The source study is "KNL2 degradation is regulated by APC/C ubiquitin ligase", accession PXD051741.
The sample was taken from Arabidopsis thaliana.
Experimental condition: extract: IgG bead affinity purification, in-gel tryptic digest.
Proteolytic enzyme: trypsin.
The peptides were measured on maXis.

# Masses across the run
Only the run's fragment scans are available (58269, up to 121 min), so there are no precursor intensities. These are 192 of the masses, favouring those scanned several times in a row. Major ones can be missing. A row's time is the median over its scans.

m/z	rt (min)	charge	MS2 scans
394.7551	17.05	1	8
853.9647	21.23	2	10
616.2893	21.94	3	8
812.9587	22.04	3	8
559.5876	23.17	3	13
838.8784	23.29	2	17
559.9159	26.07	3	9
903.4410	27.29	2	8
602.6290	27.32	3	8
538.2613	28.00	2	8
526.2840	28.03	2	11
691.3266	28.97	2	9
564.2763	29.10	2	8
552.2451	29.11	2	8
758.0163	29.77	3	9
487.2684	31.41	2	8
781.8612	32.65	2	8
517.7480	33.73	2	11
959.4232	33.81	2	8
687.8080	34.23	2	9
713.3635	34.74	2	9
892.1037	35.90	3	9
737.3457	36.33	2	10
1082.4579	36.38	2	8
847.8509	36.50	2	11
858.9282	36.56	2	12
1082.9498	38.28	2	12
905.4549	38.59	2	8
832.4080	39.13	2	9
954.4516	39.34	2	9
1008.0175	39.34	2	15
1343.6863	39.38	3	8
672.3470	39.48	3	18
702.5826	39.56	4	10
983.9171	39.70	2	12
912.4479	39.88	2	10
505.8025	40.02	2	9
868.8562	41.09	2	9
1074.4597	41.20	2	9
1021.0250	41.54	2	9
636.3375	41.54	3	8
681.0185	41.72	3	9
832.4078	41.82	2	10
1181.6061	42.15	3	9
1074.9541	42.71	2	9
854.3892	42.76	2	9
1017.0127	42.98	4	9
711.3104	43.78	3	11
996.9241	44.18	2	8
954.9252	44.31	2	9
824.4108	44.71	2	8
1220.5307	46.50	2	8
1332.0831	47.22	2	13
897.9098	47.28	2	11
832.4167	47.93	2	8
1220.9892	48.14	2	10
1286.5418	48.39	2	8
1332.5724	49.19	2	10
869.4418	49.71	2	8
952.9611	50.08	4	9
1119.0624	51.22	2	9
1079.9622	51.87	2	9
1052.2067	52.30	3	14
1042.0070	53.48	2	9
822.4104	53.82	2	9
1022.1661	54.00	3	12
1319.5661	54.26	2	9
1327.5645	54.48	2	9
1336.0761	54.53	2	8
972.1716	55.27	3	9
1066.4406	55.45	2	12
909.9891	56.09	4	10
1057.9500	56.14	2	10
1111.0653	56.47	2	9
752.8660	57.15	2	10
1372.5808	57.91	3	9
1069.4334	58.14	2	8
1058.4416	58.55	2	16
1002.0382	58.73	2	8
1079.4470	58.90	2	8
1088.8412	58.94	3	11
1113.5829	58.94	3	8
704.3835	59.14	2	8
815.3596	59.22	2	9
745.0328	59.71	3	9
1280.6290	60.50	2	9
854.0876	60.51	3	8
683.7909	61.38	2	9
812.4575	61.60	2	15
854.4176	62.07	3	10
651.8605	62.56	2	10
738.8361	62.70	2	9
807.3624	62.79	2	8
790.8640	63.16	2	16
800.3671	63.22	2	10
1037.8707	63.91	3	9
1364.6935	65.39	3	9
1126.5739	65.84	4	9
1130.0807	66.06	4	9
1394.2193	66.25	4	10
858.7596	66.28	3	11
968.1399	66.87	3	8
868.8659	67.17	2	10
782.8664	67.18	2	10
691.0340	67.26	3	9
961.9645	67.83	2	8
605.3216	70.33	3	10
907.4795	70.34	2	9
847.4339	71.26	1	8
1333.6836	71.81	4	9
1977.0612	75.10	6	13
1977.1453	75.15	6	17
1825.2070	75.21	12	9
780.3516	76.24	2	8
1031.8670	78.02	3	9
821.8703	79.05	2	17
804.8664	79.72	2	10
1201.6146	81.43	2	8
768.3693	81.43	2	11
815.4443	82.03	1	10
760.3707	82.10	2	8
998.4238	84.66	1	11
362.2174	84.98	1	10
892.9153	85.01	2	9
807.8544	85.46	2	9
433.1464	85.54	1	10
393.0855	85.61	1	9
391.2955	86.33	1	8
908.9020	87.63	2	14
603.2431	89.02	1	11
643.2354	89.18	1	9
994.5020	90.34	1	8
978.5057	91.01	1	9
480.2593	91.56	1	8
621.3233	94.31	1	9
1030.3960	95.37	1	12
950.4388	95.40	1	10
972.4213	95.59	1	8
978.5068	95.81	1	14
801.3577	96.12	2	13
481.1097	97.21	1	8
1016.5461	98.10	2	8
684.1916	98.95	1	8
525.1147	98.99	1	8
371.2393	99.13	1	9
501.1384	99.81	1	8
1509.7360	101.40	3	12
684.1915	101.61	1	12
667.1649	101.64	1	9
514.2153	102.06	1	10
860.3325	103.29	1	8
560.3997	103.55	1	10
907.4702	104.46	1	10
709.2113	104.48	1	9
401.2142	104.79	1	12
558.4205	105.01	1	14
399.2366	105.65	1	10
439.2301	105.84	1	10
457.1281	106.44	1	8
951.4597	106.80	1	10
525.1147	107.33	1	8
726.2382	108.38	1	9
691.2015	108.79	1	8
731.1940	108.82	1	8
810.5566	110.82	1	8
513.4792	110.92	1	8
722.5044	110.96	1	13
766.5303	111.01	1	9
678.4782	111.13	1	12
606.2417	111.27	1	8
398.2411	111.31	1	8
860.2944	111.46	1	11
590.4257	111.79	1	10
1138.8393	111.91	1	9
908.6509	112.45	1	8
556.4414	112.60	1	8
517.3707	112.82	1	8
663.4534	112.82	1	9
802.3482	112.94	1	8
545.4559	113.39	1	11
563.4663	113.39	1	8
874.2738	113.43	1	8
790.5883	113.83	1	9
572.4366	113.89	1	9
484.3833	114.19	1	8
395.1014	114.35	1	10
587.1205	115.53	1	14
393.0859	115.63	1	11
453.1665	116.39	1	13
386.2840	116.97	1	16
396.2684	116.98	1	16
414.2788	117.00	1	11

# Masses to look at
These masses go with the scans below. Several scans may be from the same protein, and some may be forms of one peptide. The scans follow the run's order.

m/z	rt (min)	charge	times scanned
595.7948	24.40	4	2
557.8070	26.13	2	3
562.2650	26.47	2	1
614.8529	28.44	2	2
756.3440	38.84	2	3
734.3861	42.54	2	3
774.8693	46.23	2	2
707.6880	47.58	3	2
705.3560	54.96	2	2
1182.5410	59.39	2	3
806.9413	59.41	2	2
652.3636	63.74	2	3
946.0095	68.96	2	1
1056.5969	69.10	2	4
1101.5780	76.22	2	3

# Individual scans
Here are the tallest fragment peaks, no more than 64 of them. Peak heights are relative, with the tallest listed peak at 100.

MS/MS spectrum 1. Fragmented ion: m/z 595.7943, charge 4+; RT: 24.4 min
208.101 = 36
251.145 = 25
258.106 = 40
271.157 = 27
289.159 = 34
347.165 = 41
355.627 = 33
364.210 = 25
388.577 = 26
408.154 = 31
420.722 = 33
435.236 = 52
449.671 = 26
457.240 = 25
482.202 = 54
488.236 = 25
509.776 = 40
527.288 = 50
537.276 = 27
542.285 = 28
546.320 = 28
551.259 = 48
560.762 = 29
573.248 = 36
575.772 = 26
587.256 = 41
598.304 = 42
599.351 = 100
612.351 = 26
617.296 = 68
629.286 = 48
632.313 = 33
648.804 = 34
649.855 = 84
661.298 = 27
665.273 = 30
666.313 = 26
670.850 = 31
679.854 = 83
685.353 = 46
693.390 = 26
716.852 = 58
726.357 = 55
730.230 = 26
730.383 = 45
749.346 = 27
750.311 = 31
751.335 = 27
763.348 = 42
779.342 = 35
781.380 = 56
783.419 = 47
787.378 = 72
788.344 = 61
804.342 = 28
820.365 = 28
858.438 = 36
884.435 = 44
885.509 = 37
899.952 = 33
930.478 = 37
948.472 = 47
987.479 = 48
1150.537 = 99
Peak labels: none made
Leading candidate: none found

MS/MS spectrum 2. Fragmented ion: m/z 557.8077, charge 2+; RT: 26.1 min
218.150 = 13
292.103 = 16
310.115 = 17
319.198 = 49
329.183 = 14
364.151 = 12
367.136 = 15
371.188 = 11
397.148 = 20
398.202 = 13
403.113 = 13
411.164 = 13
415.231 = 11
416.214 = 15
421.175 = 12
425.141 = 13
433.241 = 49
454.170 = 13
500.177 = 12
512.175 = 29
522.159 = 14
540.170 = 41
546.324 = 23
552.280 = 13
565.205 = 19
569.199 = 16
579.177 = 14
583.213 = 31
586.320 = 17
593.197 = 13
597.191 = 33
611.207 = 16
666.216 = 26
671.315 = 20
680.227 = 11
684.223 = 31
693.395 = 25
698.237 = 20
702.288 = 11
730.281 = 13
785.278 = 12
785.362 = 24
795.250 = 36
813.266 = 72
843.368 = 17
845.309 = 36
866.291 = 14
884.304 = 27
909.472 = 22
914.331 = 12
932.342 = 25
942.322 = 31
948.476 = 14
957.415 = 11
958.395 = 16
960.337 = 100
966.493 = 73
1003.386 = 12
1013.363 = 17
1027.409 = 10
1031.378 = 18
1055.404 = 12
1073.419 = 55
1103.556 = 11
Peak labels: 586.320 [y(5)] | 329.183 [b(3)] | 416.214 [b(4)] | 398.202 [b(4)-H2O]
Leading candidate: LQSSIPEVNK (40%)
Source protein: Probable phosphoglucomutase, cytoplasmic 1 (At1g23190, O49299) (or a close relative), if the peptide is right

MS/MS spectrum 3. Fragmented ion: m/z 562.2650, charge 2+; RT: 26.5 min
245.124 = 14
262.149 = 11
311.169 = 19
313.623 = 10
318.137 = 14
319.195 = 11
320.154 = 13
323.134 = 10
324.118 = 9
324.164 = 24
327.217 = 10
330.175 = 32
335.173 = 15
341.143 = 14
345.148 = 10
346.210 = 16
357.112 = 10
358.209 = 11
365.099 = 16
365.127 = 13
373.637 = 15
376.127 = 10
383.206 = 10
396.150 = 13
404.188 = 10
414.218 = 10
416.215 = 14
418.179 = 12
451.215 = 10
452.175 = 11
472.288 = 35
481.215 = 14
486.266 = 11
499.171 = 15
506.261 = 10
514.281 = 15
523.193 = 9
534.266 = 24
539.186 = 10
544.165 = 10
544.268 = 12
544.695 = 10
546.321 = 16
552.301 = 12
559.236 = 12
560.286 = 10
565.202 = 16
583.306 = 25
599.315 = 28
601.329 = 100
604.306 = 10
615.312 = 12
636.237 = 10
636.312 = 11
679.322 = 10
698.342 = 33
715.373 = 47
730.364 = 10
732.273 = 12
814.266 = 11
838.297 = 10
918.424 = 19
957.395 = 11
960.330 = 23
Peak labels: none made
Leading candidate: none found

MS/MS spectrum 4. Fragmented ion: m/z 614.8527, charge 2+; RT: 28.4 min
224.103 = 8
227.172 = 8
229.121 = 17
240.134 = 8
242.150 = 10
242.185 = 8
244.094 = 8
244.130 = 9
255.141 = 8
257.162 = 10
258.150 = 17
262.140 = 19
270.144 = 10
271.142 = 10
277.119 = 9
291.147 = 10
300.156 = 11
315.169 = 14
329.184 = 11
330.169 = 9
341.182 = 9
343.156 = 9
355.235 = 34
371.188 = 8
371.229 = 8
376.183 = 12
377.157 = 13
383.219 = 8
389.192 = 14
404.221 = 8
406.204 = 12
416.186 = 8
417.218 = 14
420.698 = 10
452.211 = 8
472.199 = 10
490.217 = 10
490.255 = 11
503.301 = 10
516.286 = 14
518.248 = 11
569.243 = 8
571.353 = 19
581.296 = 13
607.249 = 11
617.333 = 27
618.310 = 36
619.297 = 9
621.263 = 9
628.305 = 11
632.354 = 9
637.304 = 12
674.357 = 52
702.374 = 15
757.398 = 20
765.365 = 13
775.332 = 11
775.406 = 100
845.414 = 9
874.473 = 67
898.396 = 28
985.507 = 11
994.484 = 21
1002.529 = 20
Peak labels: 417.218 [y(3)] | 516.286 [y(4)] | 617.333 [y(5)] | 674.357 [y(6)] | 775.406 [y(7)] | 874.473 [y(8)] | 1002.529 [y(9)] | 227.172 [b(2)] | 355.235 [b(3)] | 757.398 [y(7)-H2O] | 985.507 [y(9)-NH3] | 329.184 [internal QVT]
Leading candidate: LLQVTGTVQNR (99%)
Source protein: Translation factor GUF1 homolog, chloroplastic (At5g08650, Q9FNM5)

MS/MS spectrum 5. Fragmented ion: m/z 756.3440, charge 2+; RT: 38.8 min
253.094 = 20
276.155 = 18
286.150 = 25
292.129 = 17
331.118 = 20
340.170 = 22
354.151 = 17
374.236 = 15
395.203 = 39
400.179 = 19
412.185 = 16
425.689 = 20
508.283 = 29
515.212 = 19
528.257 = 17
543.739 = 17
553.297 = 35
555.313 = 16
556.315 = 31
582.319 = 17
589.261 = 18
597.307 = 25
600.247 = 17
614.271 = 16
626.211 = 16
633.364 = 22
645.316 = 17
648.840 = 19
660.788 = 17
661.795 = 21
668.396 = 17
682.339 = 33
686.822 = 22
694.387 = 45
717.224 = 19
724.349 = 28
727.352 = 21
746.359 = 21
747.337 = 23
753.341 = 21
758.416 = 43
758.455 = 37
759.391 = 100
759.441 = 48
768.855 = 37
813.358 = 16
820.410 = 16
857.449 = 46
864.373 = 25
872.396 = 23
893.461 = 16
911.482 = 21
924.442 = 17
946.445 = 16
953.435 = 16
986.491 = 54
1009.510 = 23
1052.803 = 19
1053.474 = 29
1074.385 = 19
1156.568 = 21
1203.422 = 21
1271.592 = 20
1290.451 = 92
Peak labels: 395.203 [y(3)] | 508.283 [y(4)] | 694.387 [y(6)] | 857.449 [y(7)] | 986.491 [y(8)] | 292.129 [b(3)] | 724.349 [p-CH4SO^2+] | 747.337 [p-H2O^2+]
Leading candidate: GYASM(ox)EYSVIGYR (99%)
Source protein: Translation factor GUF1 homolog, chloroplastic (At5g08650, Q9FNM5)

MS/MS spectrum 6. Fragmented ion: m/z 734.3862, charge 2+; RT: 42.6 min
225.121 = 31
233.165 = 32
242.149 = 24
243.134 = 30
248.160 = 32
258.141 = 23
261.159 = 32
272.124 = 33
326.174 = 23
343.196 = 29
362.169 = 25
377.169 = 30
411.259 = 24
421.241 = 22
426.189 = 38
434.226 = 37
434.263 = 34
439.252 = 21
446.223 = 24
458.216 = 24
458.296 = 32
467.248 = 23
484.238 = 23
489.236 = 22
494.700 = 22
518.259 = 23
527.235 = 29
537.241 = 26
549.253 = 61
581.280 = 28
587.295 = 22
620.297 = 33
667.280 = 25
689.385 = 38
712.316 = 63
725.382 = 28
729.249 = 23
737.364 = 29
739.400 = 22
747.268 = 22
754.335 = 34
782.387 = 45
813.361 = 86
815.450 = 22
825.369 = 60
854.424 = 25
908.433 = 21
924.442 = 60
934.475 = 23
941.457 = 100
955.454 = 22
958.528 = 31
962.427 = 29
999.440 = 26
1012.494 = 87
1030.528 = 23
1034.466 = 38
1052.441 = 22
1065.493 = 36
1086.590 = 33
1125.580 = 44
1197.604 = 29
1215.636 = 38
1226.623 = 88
Peak labels: 434.263 [y(4)] | 854.424 [y(8)] | 941.457 [y(9)] | 1012.494 [y(10)] | 1125.580 [y(11)] | 1226.623 [y(12)] | 242.149 [b(2)] | 343.196 [b(3)] | 225.121 [b(2)-NH3] | 326.174 [b(3)-NH3] | 439.252 [b(4)-NH3] | 725.382 [p-H2O^2+]
Leading candidate: QLTLASASFDSTVK (90%)
Source protein: WD40 repeat-containing protein HOS15 (HOS15, Q9FN19)

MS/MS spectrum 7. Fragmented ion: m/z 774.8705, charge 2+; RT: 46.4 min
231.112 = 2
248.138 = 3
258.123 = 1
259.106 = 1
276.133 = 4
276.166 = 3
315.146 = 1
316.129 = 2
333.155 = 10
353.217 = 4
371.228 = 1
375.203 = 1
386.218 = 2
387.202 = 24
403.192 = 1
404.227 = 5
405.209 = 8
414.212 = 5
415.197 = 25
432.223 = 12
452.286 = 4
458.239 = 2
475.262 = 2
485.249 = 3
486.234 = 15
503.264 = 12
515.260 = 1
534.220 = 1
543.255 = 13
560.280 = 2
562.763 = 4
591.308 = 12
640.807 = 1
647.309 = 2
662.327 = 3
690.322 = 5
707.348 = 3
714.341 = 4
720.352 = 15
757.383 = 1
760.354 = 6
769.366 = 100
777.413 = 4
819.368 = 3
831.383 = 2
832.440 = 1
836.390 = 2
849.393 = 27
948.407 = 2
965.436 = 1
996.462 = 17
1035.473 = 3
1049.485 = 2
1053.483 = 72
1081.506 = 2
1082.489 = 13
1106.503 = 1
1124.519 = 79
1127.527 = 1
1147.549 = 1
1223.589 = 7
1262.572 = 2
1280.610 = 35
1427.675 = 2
Peak labels: 503.264 [y(4)] | 831.383 [y(7)] | 560.280 [b(5)] | 485.249 [y(4)-H2O] | 486.234 [y(4)-NH3]
Leading candidate: M(ox)TIPTASEAQEQAR (25%); alternatively NLTGSSSVGWGGGVDR (15%)
More than one peptide fits the precursor and some of the fragments.
Source protein: Mitochondrial proton/calcium exchanger protein (LETM1, F4J9G6), if the peptide is right

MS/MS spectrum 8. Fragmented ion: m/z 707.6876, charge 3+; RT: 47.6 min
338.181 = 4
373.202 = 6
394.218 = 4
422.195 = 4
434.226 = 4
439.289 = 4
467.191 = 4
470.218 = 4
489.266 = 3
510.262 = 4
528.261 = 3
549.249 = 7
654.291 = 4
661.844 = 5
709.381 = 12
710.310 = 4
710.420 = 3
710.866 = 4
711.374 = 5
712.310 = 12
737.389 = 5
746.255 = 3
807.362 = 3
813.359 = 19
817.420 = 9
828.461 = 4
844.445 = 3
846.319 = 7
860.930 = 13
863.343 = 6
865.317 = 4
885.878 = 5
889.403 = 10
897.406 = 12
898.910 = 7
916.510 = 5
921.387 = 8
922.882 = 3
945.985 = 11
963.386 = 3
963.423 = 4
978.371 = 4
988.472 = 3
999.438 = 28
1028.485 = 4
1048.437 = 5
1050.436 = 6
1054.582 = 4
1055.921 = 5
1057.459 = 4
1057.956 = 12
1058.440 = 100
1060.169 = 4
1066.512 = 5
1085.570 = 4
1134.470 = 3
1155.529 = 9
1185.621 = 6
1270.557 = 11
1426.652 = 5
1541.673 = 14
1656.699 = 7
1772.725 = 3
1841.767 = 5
Peak labels: 338.181 [y(2)] | 510.262 [y(4)] | 1185.621 [y(10)] | 661.844 [y(11)^2+] | 711.374 [y(12)^2+] | 817.420 [y(14)^2+] | 860.930 [y(15)^2+] | 945.985 [y(17)^2+] | 470.218 [b(5)-H2O]
Leading candidate: TEGISPDVHTYNALITAYR (90%)
Source protein: Pentatricopeptide repeat-containing protein At3g13150 (At3g13150, Q9LK58)

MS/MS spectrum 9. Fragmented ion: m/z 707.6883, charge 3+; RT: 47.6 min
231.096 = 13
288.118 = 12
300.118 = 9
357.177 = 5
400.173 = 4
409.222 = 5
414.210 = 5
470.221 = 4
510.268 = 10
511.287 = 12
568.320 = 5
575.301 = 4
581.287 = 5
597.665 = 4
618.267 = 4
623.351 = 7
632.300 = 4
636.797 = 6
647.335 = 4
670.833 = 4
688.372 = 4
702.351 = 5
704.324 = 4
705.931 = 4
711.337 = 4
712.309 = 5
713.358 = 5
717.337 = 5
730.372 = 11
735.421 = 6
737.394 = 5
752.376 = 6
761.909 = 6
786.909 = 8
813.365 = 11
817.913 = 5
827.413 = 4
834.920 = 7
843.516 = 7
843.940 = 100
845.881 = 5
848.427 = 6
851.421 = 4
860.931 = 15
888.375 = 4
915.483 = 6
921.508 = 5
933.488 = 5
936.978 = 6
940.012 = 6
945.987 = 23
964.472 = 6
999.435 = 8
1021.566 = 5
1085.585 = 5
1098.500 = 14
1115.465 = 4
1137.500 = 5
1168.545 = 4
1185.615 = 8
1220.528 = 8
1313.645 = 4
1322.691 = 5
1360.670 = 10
The same precursor as scan 8 and at about the same time. Recurring here: that scan's y(4), y(10), y(15)^2+ and y(17)^2+.
Peak labels: 409.222 [y(3)] | 510.268 [y(4)] | 623.351 [y(5)] | 921.508 [y(8)] | 1185.615 [y(10)] | 1322.691 [y(11)] | 860.931 [y(15)^2+] | 945.987 [y(17)^2+] | 231.096 [b(2)] | 288.118 [b(3)] | 936.978 [y(17)-H2O^2+] | 470.221 [b(5)-H2O] | 848.427 [b(16)-NH3^2+] | 300.118 [internal SPD]
Leading candidate: TEGISPDVHTYNALITAYR (99%)
Source protein: Pentatricopeptide repeat-containing protein At3g13150 (At3g13150, Q9LK58)

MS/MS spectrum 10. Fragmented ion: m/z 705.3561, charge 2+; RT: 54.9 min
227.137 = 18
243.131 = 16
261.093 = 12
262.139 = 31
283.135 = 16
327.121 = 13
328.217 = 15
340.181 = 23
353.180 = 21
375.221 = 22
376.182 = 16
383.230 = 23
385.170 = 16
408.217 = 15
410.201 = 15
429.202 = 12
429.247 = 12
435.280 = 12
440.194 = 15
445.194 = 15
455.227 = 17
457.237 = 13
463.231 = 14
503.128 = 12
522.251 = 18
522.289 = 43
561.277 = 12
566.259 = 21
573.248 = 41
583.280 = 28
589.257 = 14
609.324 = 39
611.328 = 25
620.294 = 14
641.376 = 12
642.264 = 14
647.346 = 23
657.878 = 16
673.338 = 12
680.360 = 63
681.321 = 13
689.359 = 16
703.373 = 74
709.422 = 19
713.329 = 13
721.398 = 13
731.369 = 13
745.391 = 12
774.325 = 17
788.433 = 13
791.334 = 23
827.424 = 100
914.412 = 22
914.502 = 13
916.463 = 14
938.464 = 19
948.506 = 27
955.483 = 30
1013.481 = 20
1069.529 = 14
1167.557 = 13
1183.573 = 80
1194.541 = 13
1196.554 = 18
Peak labels: 262.139 [y(2)] | 375.221 [y(3)] | 522.289 [y(4)] | 609.324 [y(5)] | 680.360 [y(6)] | 827.424 [y(7)] | 955.483 [y(8)] | 1069.529 [y(9)] | 1183.573 [y(10)] | 227.137 [b(2)] | 455.227 [b(4)] | 583.280 [b(5)] | 938.464 [y(8)-NH3] | 566.259 [b(5)-NH3] | 713.329 [b(6)-NH3] | 376.182 [internal FID]
Leading candidate: (+26)-SLNNQFASFIDK (75%)
Source protein: Keratin, type II cytoskeletal 1 (KRT1, P04264, Homo sapiens) (or a close relative), a common contaminant, if the peptide is right

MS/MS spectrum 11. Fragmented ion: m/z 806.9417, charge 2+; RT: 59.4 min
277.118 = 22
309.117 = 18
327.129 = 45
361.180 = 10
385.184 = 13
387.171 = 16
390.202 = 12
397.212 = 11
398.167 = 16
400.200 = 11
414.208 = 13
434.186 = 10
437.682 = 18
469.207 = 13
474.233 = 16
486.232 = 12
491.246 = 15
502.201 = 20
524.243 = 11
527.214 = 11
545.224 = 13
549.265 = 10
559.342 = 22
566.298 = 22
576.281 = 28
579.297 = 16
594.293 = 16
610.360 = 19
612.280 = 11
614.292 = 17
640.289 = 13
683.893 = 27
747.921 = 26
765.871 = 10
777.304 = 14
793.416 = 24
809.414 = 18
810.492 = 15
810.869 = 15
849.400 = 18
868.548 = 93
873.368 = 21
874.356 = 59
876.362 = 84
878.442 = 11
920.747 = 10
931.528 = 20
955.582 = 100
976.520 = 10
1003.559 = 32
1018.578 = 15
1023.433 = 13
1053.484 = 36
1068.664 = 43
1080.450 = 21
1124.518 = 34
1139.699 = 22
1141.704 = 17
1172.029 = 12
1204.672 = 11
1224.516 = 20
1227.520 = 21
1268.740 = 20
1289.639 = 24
Peak labels: 559.342 [y(5)] | 868.548 [y(8)] | 955.582 [y(9)] | 1068.664 [y(10)] | 1139.699 [y(11)] | 1268.740 [y(12)] | 545.224 [b(5)] | 327.129 [b(3)-H2O] | 527.214 [b(5)-H2O] | 640.289 [b(6)-H2O]
Leading candidate: ESQEALSPLVDLALK (90%)
Source protein: Probable phosphoglucomutase, cytoplasmic 1 (At1g23190, O49299)

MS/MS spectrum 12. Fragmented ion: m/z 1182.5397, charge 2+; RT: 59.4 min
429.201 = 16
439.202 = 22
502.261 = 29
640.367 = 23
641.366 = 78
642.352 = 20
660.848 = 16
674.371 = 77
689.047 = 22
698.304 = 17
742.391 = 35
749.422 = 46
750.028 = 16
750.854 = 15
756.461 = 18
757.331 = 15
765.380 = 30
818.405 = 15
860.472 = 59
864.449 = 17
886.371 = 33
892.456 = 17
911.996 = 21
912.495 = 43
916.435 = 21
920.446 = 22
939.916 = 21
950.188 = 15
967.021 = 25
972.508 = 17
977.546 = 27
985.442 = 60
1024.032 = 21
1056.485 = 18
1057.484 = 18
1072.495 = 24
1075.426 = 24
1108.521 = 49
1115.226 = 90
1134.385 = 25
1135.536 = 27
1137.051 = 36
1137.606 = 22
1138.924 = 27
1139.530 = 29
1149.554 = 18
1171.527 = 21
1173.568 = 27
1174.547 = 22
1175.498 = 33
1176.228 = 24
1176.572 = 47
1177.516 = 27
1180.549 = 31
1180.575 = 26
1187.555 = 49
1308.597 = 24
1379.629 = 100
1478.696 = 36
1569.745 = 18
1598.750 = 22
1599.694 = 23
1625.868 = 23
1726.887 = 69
Peak labels: 765.380 [y(7)] | 864.449 [y(8)] | 1108.521 [y(10)] | 1308.597 [y(12)] | 1379.629 [y(13)] | 1478.696 [y(14)] | 757.331 [b(7)] | 886.371 [b(8)] | 985.442 [b(9)] | 1056.485 [b(10)] | 1599.694 [b(15)] | 502.261 [y(4)-H2O] | 1057.484 [b(10) isotope]
Leading candidate: VDIDQADEVAEADEVSSALMEK (90%)
Source protein: Mitochondrial proton/calcium exchanger protein (LETM1, F4J9G6)

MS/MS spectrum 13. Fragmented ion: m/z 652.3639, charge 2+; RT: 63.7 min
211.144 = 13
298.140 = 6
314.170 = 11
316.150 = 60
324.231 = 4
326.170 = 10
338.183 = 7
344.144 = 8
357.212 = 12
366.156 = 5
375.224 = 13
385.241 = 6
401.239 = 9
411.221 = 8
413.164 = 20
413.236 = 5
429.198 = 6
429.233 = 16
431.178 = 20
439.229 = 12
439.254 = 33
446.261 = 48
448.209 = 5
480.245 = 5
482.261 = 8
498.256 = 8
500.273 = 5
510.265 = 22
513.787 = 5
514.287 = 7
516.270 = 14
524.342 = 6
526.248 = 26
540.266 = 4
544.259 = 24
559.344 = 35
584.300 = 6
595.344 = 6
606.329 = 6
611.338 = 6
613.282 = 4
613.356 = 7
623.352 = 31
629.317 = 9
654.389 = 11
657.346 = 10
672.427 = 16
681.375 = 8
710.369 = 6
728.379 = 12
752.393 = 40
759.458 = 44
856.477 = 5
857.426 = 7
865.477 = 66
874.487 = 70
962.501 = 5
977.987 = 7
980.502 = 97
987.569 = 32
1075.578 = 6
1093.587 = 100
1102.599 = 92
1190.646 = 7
Peak labels: 338.183 [y(2)] | 439.229 [y(3)] | 510.265 [y(4)] | 623.352 [y(5)] | 752.393 [y(6)] | 865.477 [y(7)] | 980.502 [y(8)] | 1093.587 [y(9)] | 211.144 [b(2)] | 324.231 [b(3)] | 439.254 [b(4)] | 681.375 [b(6)] | 606.329 [y(5)-NH3] | 962.501 [y(8)-H2O] | 1075.578 [y(9)-H2O] | 314.170 [internal EIA] | 413.236 [internal ALDL]
Leading candidate: (+26)-LALDLEIATYR (75%)
Source protein: Keratin, type II cytoskeletal 1 (KRT1, P04264, Homo sapiens) (or a close relative), a common contaminant, if the peptide is right
Likely co-fragmented peptide: SLDLDSIIAEVK (2+), giving 316.150 [b(3)] | 375.224 [y(3)] | 429.233 [b(4)] | 446.261 [y(4)] | 544.259 [b(5)] | 559.344 [y(5)] | 672.427 [y(6)] | 759.458 [y(7)] | 874.487 [y(8)] | 987.569 [y(9)] | 1102.599 [y(10)]

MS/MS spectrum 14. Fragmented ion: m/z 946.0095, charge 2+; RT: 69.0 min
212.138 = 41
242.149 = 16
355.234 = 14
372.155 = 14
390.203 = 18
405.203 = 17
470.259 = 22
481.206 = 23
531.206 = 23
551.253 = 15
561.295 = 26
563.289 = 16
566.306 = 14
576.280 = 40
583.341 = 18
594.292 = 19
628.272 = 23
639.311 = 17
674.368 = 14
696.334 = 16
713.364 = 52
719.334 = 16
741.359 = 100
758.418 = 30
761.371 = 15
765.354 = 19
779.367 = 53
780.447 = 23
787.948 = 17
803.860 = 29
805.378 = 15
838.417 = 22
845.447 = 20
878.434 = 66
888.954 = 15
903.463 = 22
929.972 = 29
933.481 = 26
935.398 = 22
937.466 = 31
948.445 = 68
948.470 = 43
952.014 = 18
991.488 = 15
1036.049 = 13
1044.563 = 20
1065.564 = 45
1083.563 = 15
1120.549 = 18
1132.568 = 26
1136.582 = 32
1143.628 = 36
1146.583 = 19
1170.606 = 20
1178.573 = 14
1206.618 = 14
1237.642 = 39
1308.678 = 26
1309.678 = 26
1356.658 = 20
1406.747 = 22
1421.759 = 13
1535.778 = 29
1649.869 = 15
Peak labels: 405.203 [y(3)] | 561.295 [y(5)] | 1065.564 [y(9)] | 1136.582 [y(10)] | 1237.642 [y(11)] | 1308.678 [y(12)] | 1421.759 [y(13)] | 1649.869 [y(15)] | 242.149 [b(2)] | 355.234 [b(3)] | 470.259 [b(4)] | 583.341 [b(5)] | 1309.678 [y(12) isotope]
Leading candidate: LQLDIATAYDLIGVETR (99%)
Source protein: Vacuolar protein sorting-associated protein 52 A (VPS52, Q94KD3)

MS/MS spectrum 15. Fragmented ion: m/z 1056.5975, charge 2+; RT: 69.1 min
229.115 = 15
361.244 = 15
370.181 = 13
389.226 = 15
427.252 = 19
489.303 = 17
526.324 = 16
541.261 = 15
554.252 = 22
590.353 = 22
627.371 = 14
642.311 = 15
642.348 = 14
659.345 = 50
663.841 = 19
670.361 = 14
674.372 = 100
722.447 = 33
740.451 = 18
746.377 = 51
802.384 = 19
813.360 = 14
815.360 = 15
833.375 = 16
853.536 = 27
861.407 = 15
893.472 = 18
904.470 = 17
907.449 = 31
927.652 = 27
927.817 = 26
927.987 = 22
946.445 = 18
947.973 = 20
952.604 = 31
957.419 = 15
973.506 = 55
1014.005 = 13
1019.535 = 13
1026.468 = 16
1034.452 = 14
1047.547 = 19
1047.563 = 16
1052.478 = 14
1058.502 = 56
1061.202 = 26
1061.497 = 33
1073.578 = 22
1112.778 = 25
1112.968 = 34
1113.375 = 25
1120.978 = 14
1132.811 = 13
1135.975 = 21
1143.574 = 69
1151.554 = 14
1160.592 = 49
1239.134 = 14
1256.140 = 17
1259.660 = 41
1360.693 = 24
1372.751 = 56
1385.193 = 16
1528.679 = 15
Peak labels: 361.244 [y(3)] | 489.303 [y(4)] | 590.353 [y(5)] | 1160.592 [y(10)] | 1259.660 [y(11)] | 1372.751 [y(12)] | 427.252 [b(4)] | 526.324 [b(5)] | 627.371 [b(6)] | 740.451 [b(7)] | 853.536 [b(8)] | 952.604 [b(9)] | 1143.574 [y(10)-NH3] | 722.447 [b(7)-H2O]
Leading candidate: ALELVTLLVNENNVTQLTK (99%)
Source protein: AP-1 complex subunit gamma-1 (GAMMA-ADR, Q84K16)

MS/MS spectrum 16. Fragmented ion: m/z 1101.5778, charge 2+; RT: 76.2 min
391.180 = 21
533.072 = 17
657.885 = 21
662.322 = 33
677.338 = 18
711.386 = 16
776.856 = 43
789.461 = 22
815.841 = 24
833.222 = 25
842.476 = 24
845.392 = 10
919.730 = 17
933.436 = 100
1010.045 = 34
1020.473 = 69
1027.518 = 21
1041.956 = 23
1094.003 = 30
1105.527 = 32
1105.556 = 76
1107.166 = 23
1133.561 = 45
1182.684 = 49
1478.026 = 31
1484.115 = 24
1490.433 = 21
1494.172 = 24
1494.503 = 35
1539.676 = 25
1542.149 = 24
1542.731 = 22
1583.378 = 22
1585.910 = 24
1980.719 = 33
Peak labels: 662.322 [y(6)] | 933.436 [y(9)] | 1020.473 [y(10)] | 1133.561 [y(11)] | 842.476 [b(8)] | 1182.684 [b(11)] | 711.386 [b(7)-H2O]
Leading candidate: SAAVWTIINLISPSSPGAFDR (90%)
Source protein: Protein DETOXIFICATION (AT9943_LOCUS3601, A0A7G2DZX9)

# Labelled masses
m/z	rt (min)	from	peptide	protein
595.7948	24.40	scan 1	not assigned	-
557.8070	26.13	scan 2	LQSSIPEVNK (only a guess)	At1g23190 (or a close relative), if the peptide is right
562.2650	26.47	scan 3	not assigned	-
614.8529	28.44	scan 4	LLQVTGTVQNR	At5g08650
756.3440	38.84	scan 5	GYASM(ox)EYSVIGYR	At5g08650
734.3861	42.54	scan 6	QLTLASASFDSTVK	HOS15
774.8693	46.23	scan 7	M(ox)TIPTASEAQEQAR (only a guess)	LETM1, if the peptide is right
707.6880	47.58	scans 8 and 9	TEGISPDVHTYNALITAYR	At3g13150
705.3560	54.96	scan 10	(+26)-SLNNQFASFIDK (uncertain)	KRT1 of Homo sapiens (or a close relative), a contaminant, if the peptide is right
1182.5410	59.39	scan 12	VDIDQADEVAEADEVSSALMEK	LETM1
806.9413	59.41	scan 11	ESQEALSPLVDLALK	At1g23190
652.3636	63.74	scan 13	(+26)-LALDLEIATYR (uncertain)	KRT1 of Homo sapiens (or a close relative), a contaminant, if the peptide is right
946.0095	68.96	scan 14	LQLDIATAYDLIGVETR	VPS52
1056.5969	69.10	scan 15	ALELVTLLVNENNVTQLTK	GAMMA-ADR
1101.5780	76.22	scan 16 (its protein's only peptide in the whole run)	SAAVWTIINLISPSSPGAFDR	Protein DETOXIFICATION (A0A7G2DZX9) (rests on one peptide)

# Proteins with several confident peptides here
- Scans 4 and 5: 2 peptides of Translation factor GUF1 homolog, chloroplastic (At5g08650, Q9FNM5). These scans cover residues 106-116 and 546-558 of its 681 residues.